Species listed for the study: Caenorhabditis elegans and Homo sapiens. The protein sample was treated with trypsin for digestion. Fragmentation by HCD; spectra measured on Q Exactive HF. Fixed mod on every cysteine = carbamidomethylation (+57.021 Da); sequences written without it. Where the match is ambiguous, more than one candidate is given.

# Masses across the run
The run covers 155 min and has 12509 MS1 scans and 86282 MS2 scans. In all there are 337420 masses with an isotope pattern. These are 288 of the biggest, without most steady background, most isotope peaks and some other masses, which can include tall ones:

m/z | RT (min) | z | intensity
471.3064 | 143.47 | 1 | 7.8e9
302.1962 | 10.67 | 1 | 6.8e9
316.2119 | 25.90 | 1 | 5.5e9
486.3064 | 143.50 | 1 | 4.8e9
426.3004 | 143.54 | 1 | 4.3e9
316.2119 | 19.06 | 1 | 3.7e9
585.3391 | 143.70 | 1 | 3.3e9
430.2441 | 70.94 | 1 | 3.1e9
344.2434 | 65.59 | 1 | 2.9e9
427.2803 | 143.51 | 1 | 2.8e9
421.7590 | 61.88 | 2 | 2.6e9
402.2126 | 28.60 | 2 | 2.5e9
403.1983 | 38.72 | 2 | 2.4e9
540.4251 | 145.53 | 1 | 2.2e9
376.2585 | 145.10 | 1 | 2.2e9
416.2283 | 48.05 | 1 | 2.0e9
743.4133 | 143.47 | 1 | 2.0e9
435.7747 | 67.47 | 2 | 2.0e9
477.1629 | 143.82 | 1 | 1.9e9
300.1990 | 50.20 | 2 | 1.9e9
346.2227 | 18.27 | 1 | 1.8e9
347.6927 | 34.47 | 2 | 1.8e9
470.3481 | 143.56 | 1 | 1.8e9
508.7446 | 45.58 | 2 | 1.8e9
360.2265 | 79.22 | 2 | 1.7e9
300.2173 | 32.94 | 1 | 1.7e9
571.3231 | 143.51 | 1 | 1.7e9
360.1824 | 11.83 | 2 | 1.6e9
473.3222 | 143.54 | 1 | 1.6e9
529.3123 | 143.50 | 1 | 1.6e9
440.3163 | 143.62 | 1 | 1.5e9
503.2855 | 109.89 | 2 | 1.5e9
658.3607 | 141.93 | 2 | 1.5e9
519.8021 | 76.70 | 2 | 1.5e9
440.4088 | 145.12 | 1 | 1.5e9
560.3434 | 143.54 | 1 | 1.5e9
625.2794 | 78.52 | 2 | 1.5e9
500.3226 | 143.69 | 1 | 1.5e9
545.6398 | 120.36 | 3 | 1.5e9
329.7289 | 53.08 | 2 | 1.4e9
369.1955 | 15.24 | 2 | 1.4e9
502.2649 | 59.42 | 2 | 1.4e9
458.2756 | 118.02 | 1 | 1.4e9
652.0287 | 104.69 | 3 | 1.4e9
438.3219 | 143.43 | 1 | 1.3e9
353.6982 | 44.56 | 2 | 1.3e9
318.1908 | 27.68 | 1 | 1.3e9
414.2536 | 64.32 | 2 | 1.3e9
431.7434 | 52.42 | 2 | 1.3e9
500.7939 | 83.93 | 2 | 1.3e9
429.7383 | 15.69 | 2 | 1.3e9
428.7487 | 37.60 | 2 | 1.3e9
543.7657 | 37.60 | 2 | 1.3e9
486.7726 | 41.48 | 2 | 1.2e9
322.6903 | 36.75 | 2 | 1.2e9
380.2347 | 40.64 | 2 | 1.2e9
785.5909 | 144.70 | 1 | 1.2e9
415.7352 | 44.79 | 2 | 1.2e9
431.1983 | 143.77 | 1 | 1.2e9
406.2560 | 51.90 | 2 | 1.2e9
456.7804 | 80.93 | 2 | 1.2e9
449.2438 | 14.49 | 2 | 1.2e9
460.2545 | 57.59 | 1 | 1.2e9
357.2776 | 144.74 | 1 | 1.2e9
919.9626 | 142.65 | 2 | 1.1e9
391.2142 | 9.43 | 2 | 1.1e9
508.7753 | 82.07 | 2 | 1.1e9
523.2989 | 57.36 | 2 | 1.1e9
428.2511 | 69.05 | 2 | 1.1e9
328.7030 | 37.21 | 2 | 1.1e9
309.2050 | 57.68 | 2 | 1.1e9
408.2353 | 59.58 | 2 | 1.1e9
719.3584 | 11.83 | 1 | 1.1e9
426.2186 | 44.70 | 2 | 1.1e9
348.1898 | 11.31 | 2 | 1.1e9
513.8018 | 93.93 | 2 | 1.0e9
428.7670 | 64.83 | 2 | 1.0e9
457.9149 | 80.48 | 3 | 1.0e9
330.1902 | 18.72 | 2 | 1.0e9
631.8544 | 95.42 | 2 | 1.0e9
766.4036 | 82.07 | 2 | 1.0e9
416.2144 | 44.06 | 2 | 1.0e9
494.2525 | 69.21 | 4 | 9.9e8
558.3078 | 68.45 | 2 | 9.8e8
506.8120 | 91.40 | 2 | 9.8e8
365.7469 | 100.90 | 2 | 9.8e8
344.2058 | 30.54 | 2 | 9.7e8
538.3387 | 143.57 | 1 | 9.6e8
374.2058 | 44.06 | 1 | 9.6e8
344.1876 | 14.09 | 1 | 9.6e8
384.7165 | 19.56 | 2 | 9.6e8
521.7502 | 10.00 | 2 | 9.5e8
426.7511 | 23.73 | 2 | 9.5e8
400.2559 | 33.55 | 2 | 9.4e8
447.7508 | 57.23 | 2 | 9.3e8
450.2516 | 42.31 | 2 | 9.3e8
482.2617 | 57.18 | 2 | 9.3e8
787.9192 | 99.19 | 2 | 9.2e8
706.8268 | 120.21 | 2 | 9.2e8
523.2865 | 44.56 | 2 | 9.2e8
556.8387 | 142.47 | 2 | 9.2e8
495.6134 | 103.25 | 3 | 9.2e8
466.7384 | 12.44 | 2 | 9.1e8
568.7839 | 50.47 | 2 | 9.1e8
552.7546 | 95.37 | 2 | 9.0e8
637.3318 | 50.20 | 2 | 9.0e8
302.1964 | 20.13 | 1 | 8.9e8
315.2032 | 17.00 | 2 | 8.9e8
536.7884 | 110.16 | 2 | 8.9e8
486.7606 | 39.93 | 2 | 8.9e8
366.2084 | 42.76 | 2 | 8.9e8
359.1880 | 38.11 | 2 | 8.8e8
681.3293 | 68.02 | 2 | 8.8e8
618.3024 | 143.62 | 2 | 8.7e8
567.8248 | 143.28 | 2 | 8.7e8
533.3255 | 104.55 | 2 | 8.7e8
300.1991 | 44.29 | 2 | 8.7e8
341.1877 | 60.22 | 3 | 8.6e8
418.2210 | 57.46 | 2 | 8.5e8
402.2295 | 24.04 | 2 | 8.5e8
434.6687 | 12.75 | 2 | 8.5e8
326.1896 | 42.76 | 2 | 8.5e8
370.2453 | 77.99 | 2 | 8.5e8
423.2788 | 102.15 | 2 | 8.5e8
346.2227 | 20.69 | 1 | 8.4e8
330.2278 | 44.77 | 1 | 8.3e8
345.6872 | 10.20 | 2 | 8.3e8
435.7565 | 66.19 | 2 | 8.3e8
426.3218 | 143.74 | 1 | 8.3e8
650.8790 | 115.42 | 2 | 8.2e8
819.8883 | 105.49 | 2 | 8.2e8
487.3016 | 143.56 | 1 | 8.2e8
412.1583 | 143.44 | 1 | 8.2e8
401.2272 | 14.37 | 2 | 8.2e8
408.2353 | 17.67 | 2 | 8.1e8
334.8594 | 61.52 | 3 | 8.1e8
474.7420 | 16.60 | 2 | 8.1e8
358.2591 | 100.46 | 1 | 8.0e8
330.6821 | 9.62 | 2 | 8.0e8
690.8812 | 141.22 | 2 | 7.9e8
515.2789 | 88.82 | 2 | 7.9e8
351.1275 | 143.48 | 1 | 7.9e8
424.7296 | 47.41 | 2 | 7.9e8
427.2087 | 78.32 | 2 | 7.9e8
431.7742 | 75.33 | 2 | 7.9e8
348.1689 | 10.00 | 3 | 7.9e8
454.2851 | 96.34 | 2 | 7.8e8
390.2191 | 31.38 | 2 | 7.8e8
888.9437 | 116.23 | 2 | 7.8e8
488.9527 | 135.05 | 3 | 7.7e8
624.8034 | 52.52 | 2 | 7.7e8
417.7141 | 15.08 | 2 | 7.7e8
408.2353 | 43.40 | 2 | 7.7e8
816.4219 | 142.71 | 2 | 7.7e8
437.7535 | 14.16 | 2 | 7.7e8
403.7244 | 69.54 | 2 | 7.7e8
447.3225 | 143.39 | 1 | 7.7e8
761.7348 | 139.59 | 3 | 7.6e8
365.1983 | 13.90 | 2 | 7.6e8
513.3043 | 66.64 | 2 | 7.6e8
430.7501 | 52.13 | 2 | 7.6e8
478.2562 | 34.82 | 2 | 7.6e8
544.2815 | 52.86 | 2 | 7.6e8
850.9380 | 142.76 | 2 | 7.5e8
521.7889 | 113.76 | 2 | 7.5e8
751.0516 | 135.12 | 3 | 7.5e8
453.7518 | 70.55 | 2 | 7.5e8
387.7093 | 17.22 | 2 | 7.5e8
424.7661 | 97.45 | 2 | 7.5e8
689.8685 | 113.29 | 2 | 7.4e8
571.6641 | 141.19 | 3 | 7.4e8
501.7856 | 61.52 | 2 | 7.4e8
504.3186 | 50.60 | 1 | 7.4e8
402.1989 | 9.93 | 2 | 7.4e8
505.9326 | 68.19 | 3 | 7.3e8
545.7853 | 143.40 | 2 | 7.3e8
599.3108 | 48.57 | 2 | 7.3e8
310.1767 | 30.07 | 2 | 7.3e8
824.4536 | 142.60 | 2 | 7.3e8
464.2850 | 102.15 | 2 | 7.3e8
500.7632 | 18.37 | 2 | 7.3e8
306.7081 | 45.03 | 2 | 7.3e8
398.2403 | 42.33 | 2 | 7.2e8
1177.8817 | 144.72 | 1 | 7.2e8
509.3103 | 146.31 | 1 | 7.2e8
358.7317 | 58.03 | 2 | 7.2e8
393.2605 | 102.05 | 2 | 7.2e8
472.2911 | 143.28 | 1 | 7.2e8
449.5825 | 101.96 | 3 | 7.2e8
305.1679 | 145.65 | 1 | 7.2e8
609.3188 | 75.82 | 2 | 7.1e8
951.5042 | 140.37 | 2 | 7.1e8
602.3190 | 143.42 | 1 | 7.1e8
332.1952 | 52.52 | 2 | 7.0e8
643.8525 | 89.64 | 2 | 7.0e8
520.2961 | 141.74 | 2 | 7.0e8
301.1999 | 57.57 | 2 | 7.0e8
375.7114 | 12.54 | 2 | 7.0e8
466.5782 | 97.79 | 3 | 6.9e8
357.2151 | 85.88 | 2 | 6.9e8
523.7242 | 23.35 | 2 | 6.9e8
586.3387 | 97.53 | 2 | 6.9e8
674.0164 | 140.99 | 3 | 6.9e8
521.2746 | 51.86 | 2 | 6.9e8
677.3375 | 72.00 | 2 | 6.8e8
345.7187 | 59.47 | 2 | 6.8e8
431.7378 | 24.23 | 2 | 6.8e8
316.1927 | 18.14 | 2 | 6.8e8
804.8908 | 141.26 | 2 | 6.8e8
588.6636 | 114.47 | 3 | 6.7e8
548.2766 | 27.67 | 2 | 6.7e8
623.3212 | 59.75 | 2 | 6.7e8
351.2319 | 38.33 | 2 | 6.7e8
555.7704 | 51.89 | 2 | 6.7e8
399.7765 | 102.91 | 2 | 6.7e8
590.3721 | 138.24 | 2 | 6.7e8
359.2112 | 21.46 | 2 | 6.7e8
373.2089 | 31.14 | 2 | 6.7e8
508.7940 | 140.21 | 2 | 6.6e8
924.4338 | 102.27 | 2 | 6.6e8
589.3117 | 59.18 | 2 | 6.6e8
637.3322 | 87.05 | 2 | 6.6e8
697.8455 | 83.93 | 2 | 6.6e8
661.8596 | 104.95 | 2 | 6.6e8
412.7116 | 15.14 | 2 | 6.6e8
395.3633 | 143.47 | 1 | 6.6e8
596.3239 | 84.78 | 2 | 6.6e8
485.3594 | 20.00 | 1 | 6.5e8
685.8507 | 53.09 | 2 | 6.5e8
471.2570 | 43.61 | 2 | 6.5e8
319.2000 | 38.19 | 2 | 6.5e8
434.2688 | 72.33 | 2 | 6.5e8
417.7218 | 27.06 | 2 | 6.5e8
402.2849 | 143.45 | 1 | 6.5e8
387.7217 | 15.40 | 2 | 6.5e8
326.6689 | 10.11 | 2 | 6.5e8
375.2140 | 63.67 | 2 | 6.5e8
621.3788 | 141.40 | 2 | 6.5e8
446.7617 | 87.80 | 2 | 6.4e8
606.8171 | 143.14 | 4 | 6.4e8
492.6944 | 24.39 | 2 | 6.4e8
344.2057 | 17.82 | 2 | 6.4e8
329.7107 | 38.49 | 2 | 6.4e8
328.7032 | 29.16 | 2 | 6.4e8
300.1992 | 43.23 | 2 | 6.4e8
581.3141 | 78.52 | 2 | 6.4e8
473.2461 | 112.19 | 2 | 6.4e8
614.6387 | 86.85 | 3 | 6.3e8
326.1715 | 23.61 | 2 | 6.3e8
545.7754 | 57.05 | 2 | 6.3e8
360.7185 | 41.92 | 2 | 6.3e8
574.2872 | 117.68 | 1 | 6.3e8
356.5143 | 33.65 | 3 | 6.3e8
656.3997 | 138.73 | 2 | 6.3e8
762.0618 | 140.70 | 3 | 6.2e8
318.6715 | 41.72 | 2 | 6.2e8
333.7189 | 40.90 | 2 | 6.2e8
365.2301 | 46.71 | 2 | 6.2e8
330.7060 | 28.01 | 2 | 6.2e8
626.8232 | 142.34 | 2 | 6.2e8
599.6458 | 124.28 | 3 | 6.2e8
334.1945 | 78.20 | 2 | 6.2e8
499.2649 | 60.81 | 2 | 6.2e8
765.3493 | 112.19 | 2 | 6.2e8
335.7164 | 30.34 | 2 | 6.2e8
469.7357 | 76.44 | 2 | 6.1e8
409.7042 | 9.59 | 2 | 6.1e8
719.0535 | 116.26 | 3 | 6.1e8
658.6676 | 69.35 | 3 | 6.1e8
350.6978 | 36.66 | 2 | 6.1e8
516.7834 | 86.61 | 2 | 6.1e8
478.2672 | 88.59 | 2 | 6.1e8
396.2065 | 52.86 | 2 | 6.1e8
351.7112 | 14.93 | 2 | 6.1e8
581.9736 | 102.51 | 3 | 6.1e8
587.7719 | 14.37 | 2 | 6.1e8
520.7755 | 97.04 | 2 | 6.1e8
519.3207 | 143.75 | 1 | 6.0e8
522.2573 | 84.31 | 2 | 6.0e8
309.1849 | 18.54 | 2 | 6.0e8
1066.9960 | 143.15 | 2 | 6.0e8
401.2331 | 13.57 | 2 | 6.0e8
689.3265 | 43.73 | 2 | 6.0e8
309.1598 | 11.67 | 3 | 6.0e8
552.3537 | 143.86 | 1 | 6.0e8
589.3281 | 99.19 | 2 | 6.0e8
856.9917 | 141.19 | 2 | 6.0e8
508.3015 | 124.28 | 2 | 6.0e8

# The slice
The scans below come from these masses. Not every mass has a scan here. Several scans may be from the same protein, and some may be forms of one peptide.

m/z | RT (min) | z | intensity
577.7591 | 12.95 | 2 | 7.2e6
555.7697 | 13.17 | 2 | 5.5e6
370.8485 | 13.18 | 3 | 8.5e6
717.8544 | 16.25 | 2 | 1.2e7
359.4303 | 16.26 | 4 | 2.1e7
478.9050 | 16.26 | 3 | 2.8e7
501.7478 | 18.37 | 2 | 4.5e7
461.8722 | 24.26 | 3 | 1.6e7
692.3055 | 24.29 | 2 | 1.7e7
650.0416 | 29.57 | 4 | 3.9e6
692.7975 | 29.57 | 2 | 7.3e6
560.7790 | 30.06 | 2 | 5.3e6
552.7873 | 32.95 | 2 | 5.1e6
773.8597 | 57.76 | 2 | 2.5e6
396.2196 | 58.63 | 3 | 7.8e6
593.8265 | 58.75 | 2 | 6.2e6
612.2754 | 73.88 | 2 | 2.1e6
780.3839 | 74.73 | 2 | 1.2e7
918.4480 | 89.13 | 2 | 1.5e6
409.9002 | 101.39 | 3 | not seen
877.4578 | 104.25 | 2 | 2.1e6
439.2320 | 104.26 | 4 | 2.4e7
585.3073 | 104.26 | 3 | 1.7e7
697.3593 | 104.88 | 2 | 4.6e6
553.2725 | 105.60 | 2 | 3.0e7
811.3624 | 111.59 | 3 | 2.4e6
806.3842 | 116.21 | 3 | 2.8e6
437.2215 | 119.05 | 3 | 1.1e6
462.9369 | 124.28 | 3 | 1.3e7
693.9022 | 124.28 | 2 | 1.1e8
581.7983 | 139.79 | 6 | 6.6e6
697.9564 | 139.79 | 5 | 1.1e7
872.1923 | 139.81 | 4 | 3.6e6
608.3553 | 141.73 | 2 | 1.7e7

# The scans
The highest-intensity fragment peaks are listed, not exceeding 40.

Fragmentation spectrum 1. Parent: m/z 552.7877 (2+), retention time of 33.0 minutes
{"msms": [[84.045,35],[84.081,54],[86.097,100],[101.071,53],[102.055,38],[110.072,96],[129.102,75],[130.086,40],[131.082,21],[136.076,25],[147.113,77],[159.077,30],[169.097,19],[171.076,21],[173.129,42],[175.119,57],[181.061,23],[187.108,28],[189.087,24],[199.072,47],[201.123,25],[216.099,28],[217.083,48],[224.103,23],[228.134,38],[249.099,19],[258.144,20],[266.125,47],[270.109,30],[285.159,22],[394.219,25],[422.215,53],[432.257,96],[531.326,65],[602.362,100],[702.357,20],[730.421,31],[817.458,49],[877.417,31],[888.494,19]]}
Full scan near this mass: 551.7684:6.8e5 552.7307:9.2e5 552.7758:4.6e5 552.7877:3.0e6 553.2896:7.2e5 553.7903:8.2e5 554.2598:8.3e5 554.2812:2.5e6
Peak identities: 84.045 imm(E-H2O), 101.071 imm(Q), 102.055 a1, 175.119 y1, 189.087 a2, 199.072 b2-H2O, 217.083 b2, 228.134 internal AVG, 258.144 internal VGT, 270.109 b3-H2O, 432.257 y4, 531.326 y5, 602.362 y6, 730.421 y7, 817.458 y8, 888.494 y9
Plausible peptides:
1) ESASQAVGTVR, probability 0.99
Source protein: Regulator of nonsense transcripts 1 (smg-2, O76512)

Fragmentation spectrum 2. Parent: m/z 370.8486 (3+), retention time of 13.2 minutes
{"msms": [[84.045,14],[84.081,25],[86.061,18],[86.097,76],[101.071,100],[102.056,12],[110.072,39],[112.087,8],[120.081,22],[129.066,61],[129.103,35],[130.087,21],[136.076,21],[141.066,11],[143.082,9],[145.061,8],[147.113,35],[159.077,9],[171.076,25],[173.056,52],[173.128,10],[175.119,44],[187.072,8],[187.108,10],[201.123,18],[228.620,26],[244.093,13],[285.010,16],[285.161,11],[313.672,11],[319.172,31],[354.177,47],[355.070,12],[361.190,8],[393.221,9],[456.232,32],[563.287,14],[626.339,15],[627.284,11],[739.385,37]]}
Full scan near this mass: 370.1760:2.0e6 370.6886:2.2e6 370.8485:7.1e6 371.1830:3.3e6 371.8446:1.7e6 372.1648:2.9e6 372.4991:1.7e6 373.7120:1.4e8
Peak identities: 86.097 imm(L/I), 101.071 a2, 110.072 imm(H), 112.087 imm(R-NH3), 129.066 b2, 143.082 internal P(+15.99)G-CO, 145.061 internal GS, 159.077 internal AD-CO, 171.076 internal P(+15.99)G, 173.056 internal DG, 175.119 y1, 187.072 internal AD, 228.620 y4(2+), 244.093 b3, 285.161 y5(2+), 313.672 y6(2+), 319.172 y3, 361.190 y7-H2O(2+), 456.232 y4, 626.339 y6, 739.385 y7
Plausible peptides:
1) GADGAP(+15.99)GLHGSR, probability 0.90
Source protein: CLE-1C protein (cle-1, G5EDQ4)

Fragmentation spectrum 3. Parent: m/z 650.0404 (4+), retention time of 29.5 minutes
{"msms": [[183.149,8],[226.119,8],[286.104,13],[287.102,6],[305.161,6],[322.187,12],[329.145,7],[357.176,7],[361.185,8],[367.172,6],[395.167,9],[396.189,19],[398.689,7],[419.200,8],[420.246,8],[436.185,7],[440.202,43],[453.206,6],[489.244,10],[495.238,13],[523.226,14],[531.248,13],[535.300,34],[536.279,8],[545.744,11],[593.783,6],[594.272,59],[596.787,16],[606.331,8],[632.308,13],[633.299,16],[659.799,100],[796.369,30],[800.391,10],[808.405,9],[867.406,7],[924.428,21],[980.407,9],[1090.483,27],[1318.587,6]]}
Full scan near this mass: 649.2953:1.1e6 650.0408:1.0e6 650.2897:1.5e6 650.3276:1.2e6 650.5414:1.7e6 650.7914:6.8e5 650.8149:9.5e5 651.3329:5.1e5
Peak identities: 226.119 internal PQ, 361.185 y3, 395.167 internal P(+15.99)GSH, 396.189 internal P(+15.99)GPQ, 398.689 y7(2+), 436.185 b5-H2O, 440.202 y13(3+), 489.244 y4, 523.226 internal P(+15.99)GSHGA, 531.248 y10(2+), 594.272 y12-H2O(2+), 659.799 y13(2+), 796.369 y7, 867.406 y8, 924.428 y9, 1318.587 y13
Plausible peptides:
1) GEP(+15.99)GPQGPSGNDGIP(+15.99)GSHGAP(+15.99)GHQGER, probability 0.30
Source protein: CLE-1C protein (cle-1, G5EDQ4), if the peptide is right

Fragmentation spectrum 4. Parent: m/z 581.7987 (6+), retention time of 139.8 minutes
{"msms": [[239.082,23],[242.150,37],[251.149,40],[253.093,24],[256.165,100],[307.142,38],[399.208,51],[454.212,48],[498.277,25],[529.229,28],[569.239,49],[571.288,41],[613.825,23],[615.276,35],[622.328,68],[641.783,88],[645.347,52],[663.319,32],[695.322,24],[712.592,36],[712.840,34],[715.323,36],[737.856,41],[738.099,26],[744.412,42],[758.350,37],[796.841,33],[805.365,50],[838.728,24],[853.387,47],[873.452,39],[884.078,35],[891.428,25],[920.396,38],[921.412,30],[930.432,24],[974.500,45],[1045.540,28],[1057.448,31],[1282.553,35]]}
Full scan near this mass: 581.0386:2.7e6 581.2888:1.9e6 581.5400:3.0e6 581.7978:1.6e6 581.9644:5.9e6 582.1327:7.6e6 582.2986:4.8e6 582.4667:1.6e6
Peak identities: 242.150 internal ALG, 251.149 internal LH, 253.093 internal HD, 256.165 b3, 307.142 y2, 454.212 y3, 529.229 y8(2+), 569.239 y4, 641.783 y10(2+), 663.319 internal PVHNSQ, 715.323 y11(2+), 796.841 y12(2+), 805.365 y6, 853.387 y13(2+), 884.078 y21(3+), 920.396 y7, 1057.448 y8, 1282.553 y10
Plausible peptides:
1) ALALGLTPVHNSQVELHLYFPQHDHVDFCK, probability 0.90
Source protein: NADP-dependent oxidoreductase domain-containing protein (C07D8.6, P91020)

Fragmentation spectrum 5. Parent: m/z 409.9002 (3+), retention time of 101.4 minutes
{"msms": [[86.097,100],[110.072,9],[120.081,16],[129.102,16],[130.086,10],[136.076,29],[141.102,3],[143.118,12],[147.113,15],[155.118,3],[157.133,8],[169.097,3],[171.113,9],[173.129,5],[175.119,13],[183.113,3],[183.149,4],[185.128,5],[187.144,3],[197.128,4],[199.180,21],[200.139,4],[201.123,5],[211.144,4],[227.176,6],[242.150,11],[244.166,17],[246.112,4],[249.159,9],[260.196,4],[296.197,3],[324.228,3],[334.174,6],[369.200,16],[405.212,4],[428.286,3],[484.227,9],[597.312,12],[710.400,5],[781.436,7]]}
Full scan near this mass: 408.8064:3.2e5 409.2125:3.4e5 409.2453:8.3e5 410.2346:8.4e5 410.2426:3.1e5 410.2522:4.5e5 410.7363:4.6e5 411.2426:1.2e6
Peak identities: 86.097 imm(L/I), 110.072 imm(H), 136.076 imm(Y), 143.118 internal GI-CO, 157.133 internal IA-CO, 171.113 internal GI, 175.119 y1, 185.128 internal IA, 199.180 internal II-CO, 227.176 internal II, 242.150 internal GIA, 249.159 a2, 334.174 b3, 369.200 y3, 405.212 internal YGIA, 484.227 y4, 597.312 y5, 710.400 y6, 781.436 y7
Plausible peptides:
1) IYGIAIIDGHR, probability 0.98
Source protein: DNA topoisomerase 1 (top-1, O17966)

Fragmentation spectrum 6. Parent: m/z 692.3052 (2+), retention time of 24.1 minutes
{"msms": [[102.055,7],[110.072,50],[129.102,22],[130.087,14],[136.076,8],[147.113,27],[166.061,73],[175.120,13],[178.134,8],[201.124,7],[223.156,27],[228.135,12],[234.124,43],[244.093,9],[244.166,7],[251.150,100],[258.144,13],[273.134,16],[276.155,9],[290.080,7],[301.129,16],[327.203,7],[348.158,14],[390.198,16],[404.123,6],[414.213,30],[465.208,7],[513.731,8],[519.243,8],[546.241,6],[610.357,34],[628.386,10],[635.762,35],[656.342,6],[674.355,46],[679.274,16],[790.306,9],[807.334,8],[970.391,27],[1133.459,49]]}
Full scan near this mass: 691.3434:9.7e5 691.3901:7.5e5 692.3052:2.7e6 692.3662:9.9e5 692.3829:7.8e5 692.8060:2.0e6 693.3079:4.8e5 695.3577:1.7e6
Peak identities: 102.055 imm(E), 110.072 imm(H), 129.102 y1-H2O, 130.087 y1-NH3, 136.076 imm(Y), 147.113 y1, 223.156 a2, 244.093 internal EN, 251.150 b2, 258.144 y2-H2O, 273.134 internal HY-CO, 276.155 y2, 290.080 internal CE, 301.129 internal HY, 390.198 y3, 404.123 internal CEN, 414.213 b3, 519.243 y4, 635.762 y9(2+), 679.274 y5, 790.306 y6-NH3, 807.334 y6, 970.391 y7, 1133.459 y8
Plausible peptides:
1) IHYYQCENEK, probability 0.99
Source protein: Protein sleepless (C15H9.9, Q18032)

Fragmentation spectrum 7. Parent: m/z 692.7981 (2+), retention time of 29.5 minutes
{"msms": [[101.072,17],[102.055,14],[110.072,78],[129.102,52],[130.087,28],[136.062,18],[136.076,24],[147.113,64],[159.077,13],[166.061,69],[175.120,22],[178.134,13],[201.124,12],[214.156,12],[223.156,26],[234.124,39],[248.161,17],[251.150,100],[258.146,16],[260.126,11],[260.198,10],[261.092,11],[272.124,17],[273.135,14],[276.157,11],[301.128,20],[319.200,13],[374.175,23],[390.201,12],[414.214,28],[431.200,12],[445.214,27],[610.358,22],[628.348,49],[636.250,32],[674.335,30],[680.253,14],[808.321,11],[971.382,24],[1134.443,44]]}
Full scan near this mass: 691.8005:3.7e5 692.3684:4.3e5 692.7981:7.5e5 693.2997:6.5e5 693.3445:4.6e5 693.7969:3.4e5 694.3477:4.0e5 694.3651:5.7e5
Peak identities: 102.055 imm(E), 110.072 imm(H), 129.102 y1-H2O, 130.087 y1-NH3, 136.076 imm(Y), 147.113 y1, 223.156 a2, 251.150 b2, 258.146 y2-H2O, 273.135 internal HY-CO, 276.157 y2, 301.128 internal HY, 390.201 y3, 414.214 b3, 636.250 y9(2+), 808.321 y6, 971.382 y7, 1134.443 y8
Plausible peptides:
1) IHYYQ(+0.98)CENEK, probability 0.45
2) IHYYQCEN(+0.98)EK, probability 0.45
Same sequence; the site is what is uncertain.
Source protein: Protein sleepless (C15H9.9, Q18032)

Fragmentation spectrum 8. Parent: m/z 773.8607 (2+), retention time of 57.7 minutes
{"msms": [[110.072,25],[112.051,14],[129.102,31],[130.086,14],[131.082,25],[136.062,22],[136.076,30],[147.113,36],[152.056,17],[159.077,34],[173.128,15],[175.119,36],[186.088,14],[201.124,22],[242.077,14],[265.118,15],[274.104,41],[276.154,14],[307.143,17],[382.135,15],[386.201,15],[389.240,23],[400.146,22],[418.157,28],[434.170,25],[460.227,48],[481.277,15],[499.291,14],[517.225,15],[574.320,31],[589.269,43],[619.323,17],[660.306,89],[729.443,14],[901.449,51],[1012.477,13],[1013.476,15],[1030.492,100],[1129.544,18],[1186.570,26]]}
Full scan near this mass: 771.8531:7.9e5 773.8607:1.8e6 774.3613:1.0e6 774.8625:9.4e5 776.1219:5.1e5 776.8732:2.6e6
Peak identities: 131.082 a2, 159.077 b2, 175.119 y1, 274.104 b3, 400.146 b5-H2O, 418.157 b5, 460.227 y4, 517.225 b6, 589.269 y5, 660.306 y6, 901.449 y8, 1012.477 y9-H2O, 1013.476 y9-H2O M+1, 1030.492 y9
Plausible peptides:
1) SADSGVEQLAEGNNR, probability 0.99
Source protein: Peptidase S9 prolyl oligopeptidase catalytic domain-containing protein (dpf-4, Q19086)

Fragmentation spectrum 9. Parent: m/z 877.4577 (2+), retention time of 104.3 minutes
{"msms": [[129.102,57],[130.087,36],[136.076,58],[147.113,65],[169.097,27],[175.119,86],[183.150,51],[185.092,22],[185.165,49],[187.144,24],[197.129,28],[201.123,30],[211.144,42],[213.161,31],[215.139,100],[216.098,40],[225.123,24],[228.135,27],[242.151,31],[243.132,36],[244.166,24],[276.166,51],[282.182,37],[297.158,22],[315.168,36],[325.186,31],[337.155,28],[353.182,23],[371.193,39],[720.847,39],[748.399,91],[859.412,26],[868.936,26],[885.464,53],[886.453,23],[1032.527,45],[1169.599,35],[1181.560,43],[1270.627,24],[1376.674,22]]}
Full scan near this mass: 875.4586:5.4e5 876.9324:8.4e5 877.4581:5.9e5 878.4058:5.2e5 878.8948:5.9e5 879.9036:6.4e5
Peak identities: 175.119 y1, 215.139 a2, 225.123 b2-H2O, 243.132 b2, 276.166 y2, 353.182 b3-H2O, 371.193 b3, 748.399 y6, 868.936 precursor-NH3(2+), 885.464 y7, 1032.527 y8, 1169.599 y9, 1270.627 y10
Plausible peptides:
1) EIQLTHFHPFVETR, probability 0.99
Source protein: CLE-1C protein (cle-1, G5EDQ4)

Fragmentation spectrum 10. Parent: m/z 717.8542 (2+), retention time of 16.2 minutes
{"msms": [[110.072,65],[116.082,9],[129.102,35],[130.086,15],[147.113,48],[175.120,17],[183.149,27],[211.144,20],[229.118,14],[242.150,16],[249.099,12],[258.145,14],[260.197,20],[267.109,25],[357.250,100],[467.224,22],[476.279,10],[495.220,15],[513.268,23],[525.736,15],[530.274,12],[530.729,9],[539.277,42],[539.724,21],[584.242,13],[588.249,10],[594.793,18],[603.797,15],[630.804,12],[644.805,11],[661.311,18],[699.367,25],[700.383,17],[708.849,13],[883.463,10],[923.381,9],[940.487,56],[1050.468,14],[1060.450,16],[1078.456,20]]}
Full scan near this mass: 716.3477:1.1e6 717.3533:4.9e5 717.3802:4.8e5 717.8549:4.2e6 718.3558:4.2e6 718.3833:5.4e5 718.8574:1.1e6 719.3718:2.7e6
Peak identities: 110.072 imm(H), 129.102 y1-H2O, 130.086 y1-NH3, 147.113 y1, 183.149 internal PL-CO, 211.144 internal PL, 229.118 b2, 249.099 internal EH-H2O, 260.197 y2, 267.109 internal EH, 357.250 y3, 467.224 a4, 495.220 b4, 530.274 y10-H2O(2+), 530.729 b10-H2O(2+), 539.277 y10(2+), 594.793 y11-H2O(2+), 603.797 y11(2+), 644.805 b12(2+), 661.311 y12(2+), 708.849 precursor-H2O(2+), 883.463 y8, 923.381 b9-H2O, 940.487 y9, 1060.450 b10-H2O, 1078.456 b10
Plausible peptides:
1) IDEHGTNSSHPLK, probability 0.99
Source protein: Putative aminopeptidase W07G4.4 (lap-2, Q27245)

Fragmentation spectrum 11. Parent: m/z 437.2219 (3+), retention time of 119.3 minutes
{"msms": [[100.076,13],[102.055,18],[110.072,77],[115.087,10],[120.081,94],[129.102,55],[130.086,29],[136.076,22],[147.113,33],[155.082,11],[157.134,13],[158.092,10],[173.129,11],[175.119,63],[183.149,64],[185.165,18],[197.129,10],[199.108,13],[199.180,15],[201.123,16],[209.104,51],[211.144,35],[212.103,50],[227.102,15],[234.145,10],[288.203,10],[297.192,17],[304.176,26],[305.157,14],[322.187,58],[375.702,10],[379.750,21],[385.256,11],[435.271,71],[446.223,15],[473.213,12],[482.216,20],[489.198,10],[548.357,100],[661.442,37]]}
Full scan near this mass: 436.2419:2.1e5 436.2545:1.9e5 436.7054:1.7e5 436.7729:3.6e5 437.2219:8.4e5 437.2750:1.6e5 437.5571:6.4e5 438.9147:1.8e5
Peak identities: -
Plausible peptides: not identified

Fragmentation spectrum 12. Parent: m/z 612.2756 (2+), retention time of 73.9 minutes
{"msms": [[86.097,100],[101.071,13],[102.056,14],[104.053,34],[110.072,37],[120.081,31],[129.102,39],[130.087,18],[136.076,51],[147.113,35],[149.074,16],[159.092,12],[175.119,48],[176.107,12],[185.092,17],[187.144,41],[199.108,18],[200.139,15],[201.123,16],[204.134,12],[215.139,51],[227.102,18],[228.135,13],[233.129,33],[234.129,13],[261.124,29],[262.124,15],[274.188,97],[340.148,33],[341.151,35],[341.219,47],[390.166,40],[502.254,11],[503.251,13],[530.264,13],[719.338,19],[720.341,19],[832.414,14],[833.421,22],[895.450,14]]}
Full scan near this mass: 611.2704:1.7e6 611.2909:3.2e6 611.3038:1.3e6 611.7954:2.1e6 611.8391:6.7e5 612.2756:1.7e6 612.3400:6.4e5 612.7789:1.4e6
Peak identities: 101.071 imm(Q), 102.056 imm(E), 104.053 imm(M), 120.081 imm(F), 129.102 y1-H2O, 130.087 y1-NH3, 136.076 imm(Y), 147.113 y1
Plausible peptides:
1) MQYTFNEYK, probability 0.60
Source protein: Regulator of nonsense transcripts 1 (smg-2, O76512), if the peptide is right

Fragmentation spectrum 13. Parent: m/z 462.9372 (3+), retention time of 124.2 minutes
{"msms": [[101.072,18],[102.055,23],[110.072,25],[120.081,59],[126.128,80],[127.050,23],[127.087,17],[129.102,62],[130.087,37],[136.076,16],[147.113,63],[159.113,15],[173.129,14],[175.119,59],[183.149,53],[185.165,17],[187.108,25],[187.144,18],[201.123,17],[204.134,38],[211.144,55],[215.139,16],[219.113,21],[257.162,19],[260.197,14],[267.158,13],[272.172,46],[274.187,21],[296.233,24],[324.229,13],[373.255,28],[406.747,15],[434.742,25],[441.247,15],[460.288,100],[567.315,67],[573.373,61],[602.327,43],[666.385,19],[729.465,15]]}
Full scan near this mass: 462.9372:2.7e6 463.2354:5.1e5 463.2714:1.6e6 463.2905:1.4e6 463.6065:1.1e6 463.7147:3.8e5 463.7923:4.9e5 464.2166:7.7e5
Peak identities: 101.072 imm(Q), 102.055 imm(E), 175.119 y1, 187.144 a2, 215.139 b2, 257.162 y2-NH3, 274.187 y2, 373.255 y3, 460.288 y4, 573.373 y5, 729.465 y7
Plausible peptides:
1) ITQSVEGVLSVVR, probability 0.99
Source protein: Protein sleepless (C15H9.9, Q18032)

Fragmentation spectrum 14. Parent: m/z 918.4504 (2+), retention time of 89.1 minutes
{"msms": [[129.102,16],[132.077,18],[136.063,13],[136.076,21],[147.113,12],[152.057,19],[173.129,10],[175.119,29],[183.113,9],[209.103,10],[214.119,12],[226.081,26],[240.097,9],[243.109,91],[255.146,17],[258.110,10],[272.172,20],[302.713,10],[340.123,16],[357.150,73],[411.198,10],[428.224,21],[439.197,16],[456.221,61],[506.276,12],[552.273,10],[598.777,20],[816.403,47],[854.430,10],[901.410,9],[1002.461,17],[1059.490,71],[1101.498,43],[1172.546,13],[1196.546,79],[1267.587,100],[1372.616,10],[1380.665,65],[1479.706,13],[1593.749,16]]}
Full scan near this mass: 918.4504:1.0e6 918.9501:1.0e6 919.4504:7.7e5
Peak identities: 136.076 imm(Y), 175.119 y1, 209.103 internal AH, 214.119 internal NV, 226.081 b2-NH3, 243.109 b2, 255.146 y2-NH3, 272.172 y2, 340.123 b3-NH3, 357.150 b3, 428.224 a4, 439.197 b4-NH3, 456.221 b4, 506.276 y4, 552.273 b5-NH3, 598.777 y10(2+), 816.403 y6, 1002.461 y8, 1059.490 y9, 1196.546 y10, 1267.587 y11, 1380.665 y12
Plausible peptides:
1) NQNVIAHGADFYAYPR, probability 0.99
Source protein: Peptidase S9 prolyl oligopeptidase catalytic domain-containing protein (dpf-4, Q19086)

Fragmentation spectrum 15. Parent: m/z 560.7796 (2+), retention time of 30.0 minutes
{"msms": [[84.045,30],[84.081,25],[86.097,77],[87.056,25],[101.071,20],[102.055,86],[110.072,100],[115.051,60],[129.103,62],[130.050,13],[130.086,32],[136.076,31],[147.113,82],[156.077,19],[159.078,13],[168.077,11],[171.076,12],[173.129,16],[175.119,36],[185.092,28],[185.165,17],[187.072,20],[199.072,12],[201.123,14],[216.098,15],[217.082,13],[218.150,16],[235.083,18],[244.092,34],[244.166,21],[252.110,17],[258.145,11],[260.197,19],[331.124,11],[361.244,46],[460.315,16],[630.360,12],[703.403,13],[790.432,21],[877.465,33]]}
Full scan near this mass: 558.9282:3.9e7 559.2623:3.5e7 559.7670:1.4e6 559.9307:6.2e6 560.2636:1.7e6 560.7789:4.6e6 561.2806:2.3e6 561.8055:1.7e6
Peak identities: 84.045 imm(E-H2O), 84.081 imm(K-NH3), 86.097 imm(L/I), 87.056 a2, 102.055 imm(E), 115.051 b2, 129.103 y1-H2O, 130.086 y1-NH3, 147.113 y1, 159.078 internal GE-CO, 173.129 internal VT-CO, 187.072 internal GE, 199.072 internal ES-H2O, 201.123 internal VT, 216.098 a3, 217.082 internal ES, 244.092 b3, 260.197 y2, 331.124 b4, 361.244 y3, 460.315 y4, 703.403 y6, 790.432 y7, 877.465 y8
Plausible peptides:
1) GGESSNEVTLK, probability 0.99
Source protein: Peptidase S9 prolyl oligopeptidase catalytic domain-containing protein (dpf-4, Q19086)

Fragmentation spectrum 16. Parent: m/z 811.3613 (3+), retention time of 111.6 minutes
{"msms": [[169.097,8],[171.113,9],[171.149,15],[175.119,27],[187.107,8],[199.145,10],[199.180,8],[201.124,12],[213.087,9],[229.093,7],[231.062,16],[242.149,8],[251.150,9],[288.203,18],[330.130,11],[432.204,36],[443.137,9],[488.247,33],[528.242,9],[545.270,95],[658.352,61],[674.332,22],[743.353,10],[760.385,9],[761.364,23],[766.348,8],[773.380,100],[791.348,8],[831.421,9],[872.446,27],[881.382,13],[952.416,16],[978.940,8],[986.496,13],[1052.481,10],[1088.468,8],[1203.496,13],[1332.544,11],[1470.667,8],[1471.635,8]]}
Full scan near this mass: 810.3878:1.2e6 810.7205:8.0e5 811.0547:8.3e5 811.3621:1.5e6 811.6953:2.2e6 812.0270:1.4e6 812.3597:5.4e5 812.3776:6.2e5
Peak identities: 171.113 internal LG, 175.119 y1, 213.087 internal PD, 229.093 internal NN, 231.062 internal DD, 251.150 internal HL, 432.204 b3, 488.247 y4, 528.242 y5-NH3, 545.270 y5, 658.352 y6, 674.332 b5, 743.353 b6-H2O, 761.364 b6, 773.380 y7, 872.446 y8, 986.496 y9, 1088.468 b9, 1203.496 b10, 1332.544 b11
Plausible peptides:
1) FFHLESPDDDENNVDLGPSER, probability 0.99
Source protein: Serine/threonine-protein kinase sgk-1 (sgk-1, Q2PJ68)

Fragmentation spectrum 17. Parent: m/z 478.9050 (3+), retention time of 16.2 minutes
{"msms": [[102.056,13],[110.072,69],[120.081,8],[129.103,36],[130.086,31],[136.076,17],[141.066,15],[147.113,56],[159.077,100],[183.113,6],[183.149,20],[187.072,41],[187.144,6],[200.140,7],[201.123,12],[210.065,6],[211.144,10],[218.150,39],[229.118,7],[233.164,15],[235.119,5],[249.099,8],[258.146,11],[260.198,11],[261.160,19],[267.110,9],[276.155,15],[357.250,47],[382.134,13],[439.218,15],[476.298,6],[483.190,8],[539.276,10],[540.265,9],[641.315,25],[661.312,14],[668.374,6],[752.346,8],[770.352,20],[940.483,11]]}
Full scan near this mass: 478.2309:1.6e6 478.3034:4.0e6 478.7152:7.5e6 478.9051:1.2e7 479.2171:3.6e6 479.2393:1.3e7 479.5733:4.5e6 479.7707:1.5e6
Same neutral mass as scan 10, in a different charge state and at about the same time. Shared peaks include that scan's b2, y1, y2, y3, y9, y10(2+) and y12(2+).
Peak identities: 102.056 imm(E), 110.072 imm(H), 129.103 y1-H2O, 130.086 y1-NH3, 147.113 y1, 201.123 a2, 229.118 b2, 260.198 y2, 357.250 y3, 382.134 internal DEH, 476.298 y4-H2O, 539.276 y10(2+), 661.312 y12(2+), 668.374 y6, 940.483 y9
Plausible peptides:
1) IDEHGTNSSHPLK, probability 0.99
Source protein: Putative aminopeptidase W07G4.4 (lap-2, Q27245)
Likely co-fragmented peptide: DAETTYEK [z=2] - 187.072 b2, 276.155 y2, 439.218 y3, 540.265 y4, 641.315 y5, 770.352 y6

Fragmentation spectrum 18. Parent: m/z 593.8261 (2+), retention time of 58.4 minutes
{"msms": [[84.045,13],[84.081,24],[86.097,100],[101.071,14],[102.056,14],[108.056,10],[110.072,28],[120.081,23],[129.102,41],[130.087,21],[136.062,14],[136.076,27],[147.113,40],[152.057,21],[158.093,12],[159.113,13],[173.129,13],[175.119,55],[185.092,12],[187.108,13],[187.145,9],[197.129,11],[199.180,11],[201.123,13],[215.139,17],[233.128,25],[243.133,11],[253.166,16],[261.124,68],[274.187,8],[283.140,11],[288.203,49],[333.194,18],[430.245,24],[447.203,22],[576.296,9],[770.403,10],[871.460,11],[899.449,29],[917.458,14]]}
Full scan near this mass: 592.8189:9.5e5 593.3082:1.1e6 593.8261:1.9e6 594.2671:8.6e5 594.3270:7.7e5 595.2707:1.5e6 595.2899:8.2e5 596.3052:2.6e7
Peak identities: 84.045 imm(E-H2O), 86.097 imm(L/I), 102.056 imm(E), 158.093 y1-NH3, 175.119 y1, 253.166 b2-NH3, 288.203 y2, 770.403 b6, 899.449 b7, 917.458 y7
Plausible peptides:
1) LRELEEELR, probability 0.99
Source protein: Trans-sialidase (unc-44, Q17489)

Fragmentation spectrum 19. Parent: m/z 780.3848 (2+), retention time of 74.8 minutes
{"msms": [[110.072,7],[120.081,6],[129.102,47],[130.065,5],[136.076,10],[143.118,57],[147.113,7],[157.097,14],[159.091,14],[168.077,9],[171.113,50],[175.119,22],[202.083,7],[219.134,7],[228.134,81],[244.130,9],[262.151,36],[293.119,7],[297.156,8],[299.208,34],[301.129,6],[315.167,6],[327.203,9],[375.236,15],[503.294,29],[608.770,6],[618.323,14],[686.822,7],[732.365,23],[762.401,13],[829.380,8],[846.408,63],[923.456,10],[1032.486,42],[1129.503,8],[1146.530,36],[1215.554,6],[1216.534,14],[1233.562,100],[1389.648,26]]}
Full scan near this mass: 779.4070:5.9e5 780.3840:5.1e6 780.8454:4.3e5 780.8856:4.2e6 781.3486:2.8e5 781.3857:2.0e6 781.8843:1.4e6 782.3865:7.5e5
Peak identities: 129.102 internal VG-CO, 143.118 a2, 157.097 internal VG, 159.091 imm(W), 171.113 b2, 175.119 y1, 202.083 internal SN, 228.134 b3, 244.130 internal GVS, 262.151 y2, 299.208 a4, 301.129 internal NW, 327.203 b4, 375.236 y3, 503.294 y4, 608.770 y10-NH3(2+), 618.323 y5, 686.822 y12-NH3(2+), 732.365 y6, 829.380 y7-NH3, 846.408 y7, 1032.486 y8, 1129.503 y9-NH3, 1146.530 y9, 1215.554 y10-H2O, 1216.534 y10-NH3, 1233.562 y10, 1389.648 y12
Plausible peptides:
1) AVGVSNWNNDQISR, probability 0.99
Source protein: NADP-dependent oxidoreductase domain-containing protein (C07D8.6, P91020)

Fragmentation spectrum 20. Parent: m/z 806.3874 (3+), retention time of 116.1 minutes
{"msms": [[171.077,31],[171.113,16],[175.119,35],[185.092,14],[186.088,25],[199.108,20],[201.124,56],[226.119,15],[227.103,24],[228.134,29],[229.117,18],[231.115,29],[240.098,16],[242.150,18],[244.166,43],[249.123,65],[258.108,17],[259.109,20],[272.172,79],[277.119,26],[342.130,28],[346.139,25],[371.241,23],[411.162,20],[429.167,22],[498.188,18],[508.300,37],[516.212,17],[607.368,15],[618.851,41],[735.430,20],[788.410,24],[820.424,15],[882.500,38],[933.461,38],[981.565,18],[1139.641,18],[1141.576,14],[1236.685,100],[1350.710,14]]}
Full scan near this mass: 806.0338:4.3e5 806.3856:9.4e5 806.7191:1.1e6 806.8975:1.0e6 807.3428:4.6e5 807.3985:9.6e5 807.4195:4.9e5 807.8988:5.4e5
Peak identities: 175.119 y1, 185.092 internal SP, 199.108 internal PE-CO, 201.124 internal TV, 227.103 internal PE, 228.134 internal QV, 249.123 a2, 259.109 b2-H2O, 272.172 y2, 277.119 b2, 342.130 internal PED, 346.139 b3-H2O, 371.241 y3, 508.300 y4, 607.368 y5, 618.851 y11(2+), 735.430 y6, 882.500 y7, 933.461 y17(2+), 981.565 y8, 1139.641 y10, 1236.685 y11
Plausible peptides:
1) EFSTSPEDSSNPGTVFQVHVPR, probability 0.99
Source protein: CLE-1C protein (cle-1, G5EDQ4)

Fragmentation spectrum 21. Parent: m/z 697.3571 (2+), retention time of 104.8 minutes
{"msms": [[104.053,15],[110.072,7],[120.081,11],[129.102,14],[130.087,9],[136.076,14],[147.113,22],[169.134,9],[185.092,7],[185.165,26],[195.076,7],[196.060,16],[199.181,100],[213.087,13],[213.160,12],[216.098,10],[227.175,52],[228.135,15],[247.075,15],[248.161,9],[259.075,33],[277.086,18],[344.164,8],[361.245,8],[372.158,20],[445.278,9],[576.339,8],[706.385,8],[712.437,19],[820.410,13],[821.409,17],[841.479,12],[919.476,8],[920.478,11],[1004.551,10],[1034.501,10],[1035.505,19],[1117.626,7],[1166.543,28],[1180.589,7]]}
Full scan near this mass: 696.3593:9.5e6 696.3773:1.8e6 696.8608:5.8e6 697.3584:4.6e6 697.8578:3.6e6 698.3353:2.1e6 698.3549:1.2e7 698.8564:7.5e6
Peak identities: 104.053 imm(M), 129.102 y1-H2O, 130.087 y1-NH3, 136.076 imm(Y), 147.113 y1, 213.087 b2-CH4SO, 259.075 b2-H2O, 277.086 b2, 372.158 b3-H2O, 445.278 y4, 712.437 y7, 841.479 y8, 1004.551 y9, 1117.626 y10
Plausible peptides:
1) EM(+15.99)LYEGPINALK, probability 0.99
Source protein: Regulator of nonsense transcripts 1 (smg-2, O76512)

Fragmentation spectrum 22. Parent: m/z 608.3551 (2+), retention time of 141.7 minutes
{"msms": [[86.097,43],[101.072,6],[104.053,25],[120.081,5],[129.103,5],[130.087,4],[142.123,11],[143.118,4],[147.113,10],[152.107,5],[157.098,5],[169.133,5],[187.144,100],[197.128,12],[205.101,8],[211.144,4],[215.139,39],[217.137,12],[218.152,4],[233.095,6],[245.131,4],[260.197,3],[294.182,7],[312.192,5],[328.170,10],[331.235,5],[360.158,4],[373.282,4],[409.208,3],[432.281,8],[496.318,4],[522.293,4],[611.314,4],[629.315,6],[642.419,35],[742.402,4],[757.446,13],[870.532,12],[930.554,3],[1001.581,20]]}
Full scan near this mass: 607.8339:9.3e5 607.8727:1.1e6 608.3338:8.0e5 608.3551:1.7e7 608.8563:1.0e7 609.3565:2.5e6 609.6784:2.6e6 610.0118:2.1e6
Peak identities: 86.097 imm(L/I), 104.053 imm(M), 129.103 y1-H2O, 130.087 y1-NH3, 147.113 y1, 187.144 a2, 197.128 b2-H2O, 205.101 internal TM-CO, 211.144 internal PL, 215.139 b2, 217.137 internal ML-CO, 218.152 y2, 233.095 internal TM, 245.131 internal ML, 294.182 internal PLT-H2O, 312.192 internal PLT, 328.170 b3-H2O, 331.235 y3, 360.158 internal MLD, 432.281 y4, 642.419 y6, 757.446 y7, 870.532 y8, 1001.581 y9
Plausible peptides:
1) LTMLDPLTLAK, probability 0.99
Source protein: Putative aminopeptidase W07G4.4 (lap-2, Q27245)

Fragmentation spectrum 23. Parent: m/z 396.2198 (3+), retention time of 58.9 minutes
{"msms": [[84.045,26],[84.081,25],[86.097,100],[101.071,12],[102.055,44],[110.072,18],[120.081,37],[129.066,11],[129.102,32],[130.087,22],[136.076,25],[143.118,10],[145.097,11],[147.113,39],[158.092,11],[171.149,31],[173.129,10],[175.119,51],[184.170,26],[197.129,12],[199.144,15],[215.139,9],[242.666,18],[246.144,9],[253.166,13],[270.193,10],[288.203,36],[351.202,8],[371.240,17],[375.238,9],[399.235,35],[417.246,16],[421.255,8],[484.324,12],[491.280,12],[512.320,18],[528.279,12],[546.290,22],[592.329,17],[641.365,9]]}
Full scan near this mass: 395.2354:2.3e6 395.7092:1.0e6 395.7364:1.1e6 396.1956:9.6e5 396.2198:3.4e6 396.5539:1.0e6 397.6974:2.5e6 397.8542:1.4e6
Peak identities: 84.045 imm(E-H2O), 86.097 imm(L/I), 102.055 imm(E), 158.092 y1-NH3, 175.119 y1, 253.166 b2-NH3, 270.193 b2, 288.203 y2, 371.240 a3, 399.235 b3, 417.246 y3, 484.324 a4, 512.320 b4, 528.279 y4-H2O, 546.290 y4, 641.365 b5
Plausible peptides:
1) LRELEEELR, probability 0.99
Source protein: Trans-sialidase (unc-44, Q17489)

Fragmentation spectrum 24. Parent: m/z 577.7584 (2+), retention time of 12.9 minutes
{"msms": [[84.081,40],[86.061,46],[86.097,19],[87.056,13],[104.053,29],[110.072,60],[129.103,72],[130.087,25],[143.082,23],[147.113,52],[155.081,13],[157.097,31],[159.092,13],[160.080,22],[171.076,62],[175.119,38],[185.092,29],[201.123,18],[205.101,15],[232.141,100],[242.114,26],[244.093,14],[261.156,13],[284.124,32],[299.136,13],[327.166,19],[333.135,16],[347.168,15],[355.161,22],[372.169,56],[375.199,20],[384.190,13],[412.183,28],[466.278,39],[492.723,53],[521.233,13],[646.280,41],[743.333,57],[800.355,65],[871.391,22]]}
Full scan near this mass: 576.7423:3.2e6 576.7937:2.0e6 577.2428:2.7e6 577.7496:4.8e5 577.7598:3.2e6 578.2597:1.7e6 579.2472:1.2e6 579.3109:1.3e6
Peak identities: 84.081 imm(K-NH3), 87.056 a1, 104.053 imm(M), 110.072 imm(H), 129.103 y1-H2O, 130.087 y1-NH3, 147.113 y1, 244.093 b2, 372.169 y6(2+), 384.190 a4, 412.183 b4, 646.280 y5, 743.333 y6
Plausible peptides:
1) NEPAPHAMCK, probability 0.65
Source protein: histone acetyltransferase (C29F9.5, Q9TZB8), if the peptide is right

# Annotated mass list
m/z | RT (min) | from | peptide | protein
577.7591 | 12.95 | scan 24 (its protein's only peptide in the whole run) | NEPAPHAMCK (uncertain) | C29F9.5, if the peptide is right (rests on one peptide)
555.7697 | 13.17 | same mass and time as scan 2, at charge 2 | GADGAP(+15.99)GLHGSR | cle-1
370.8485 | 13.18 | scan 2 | GADGAP(+15.99)GLHGSR | cle-1
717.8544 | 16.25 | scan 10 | IDEHGTNSSHPLK | lap-2
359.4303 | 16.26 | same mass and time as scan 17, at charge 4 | IDEHGTNSSHPLK | lap-2
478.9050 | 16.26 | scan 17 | IDEHGTNSSHPLK | lap-2
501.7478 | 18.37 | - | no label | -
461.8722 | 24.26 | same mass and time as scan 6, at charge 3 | IHYYQCENEK | C15H9.9
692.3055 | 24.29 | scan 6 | IHYYQCENEK | C15H9.9
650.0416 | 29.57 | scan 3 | GEP(+15.99)GPQGPSGNDGIP(+15.99)GSHGAP(+15.99)GHQGER (only a guess) | cle-1, if the peptide is right
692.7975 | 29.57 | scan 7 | IHYYQ(+0.98)CENEK (site uncertain) | C15H9.9
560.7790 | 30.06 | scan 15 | GGESSNEVTLK | dpf-4
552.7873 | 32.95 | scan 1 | ESASQAVGTVR | smg-2
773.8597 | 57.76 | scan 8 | SADSGVEQLAEGNNR | dpf-4
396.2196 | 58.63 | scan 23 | LRELEEELR | unc-44
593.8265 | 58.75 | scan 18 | LRELEEELR | unc-44
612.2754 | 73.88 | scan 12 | MQYTFNEYK (uncertain) | smg-2, if the peptide is right
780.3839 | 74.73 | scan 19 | AVGVSNWNNDQISR | C07D8.6
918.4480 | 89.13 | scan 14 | NQNVIAHGADFYAYPR | dpf-4
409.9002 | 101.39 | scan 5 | IYGIAIIDGHR | top-1
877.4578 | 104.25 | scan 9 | EIQLTHFHPFVETR | cle-1
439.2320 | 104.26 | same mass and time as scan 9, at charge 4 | EIQLTHFHPFVETR | cle-1
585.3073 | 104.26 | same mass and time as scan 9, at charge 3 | EIQLTHFHPFVETR | cle-1
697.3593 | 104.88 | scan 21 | EM(+15.99)LYEGPINALK | smg-2
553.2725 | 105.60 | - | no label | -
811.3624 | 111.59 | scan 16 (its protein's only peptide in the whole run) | FFHLESPDDDENNVDLGPSER | sgk-1 (rests on one peptide)
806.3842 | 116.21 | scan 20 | EFSTSPEDSSNPGTVFQVHVPR | cle-1
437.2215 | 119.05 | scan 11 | no label | -
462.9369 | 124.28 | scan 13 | ITQSVEGVLSVVR | C15H9.9
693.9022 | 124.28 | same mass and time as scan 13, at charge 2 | ITQSVEGVLSVVR | C15H9.9
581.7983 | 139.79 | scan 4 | ALALGLTPVHNSQVELHLYFPQHDHVDFCK | C07D8.6
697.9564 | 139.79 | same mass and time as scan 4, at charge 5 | ALALGLTPVHNSQVELHLYFPQHDHVDFCK | C07D8.6
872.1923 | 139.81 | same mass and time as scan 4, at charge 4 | ALALGLTPVHNSQVELHLYFPQHDHVDFCK | C07D8.6
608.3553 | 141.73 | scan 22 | LTMLDPLTLAK | lap-2

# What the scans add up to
- Scans 1 and 21: 2 peptides of Regulator of nonsense transcripts 1 (smg-2, O76512). These scans cover residues 294-304 and 870-881 of its 1069 residues. Scan 12 may belong here too.
- Scans 2, 9 and 20: 3 peptides of CLE-1C protein (cle-1, G5EDQ4). These scans cover residues 45-66, 209-220 and 404-417 of its 650 residues. Scan 3 may belong here too.
- Scans 4 and 19: 2 peptides of NADP-dependent oxidoreductase domain-containing protein (C07D8.6, P91020). These scans cover residues 149-192 of its 317 residues.
- Scans 6, 7 and 13: 2 peptides of Protein sleepless (C15H9.9, Q18032). These scans cover residues 67-79 and 101-110 of its 137 residues.
- Scans 8, 14 and 15: 3 peptides of Peptidase S9 prolyl oligopeptidase catalytic domain-containing protein (dpf-4, Q19086). These scans cover residues 103-117, 158-173 and 205-215 of its 643 residues.
- Scans 10, 17 and 22: 2 peptides of Putative aminopeptidase W07G4.4 (lap-2, Q27245). These scans cover residues 359-369 and 476-488 of its 522 residues.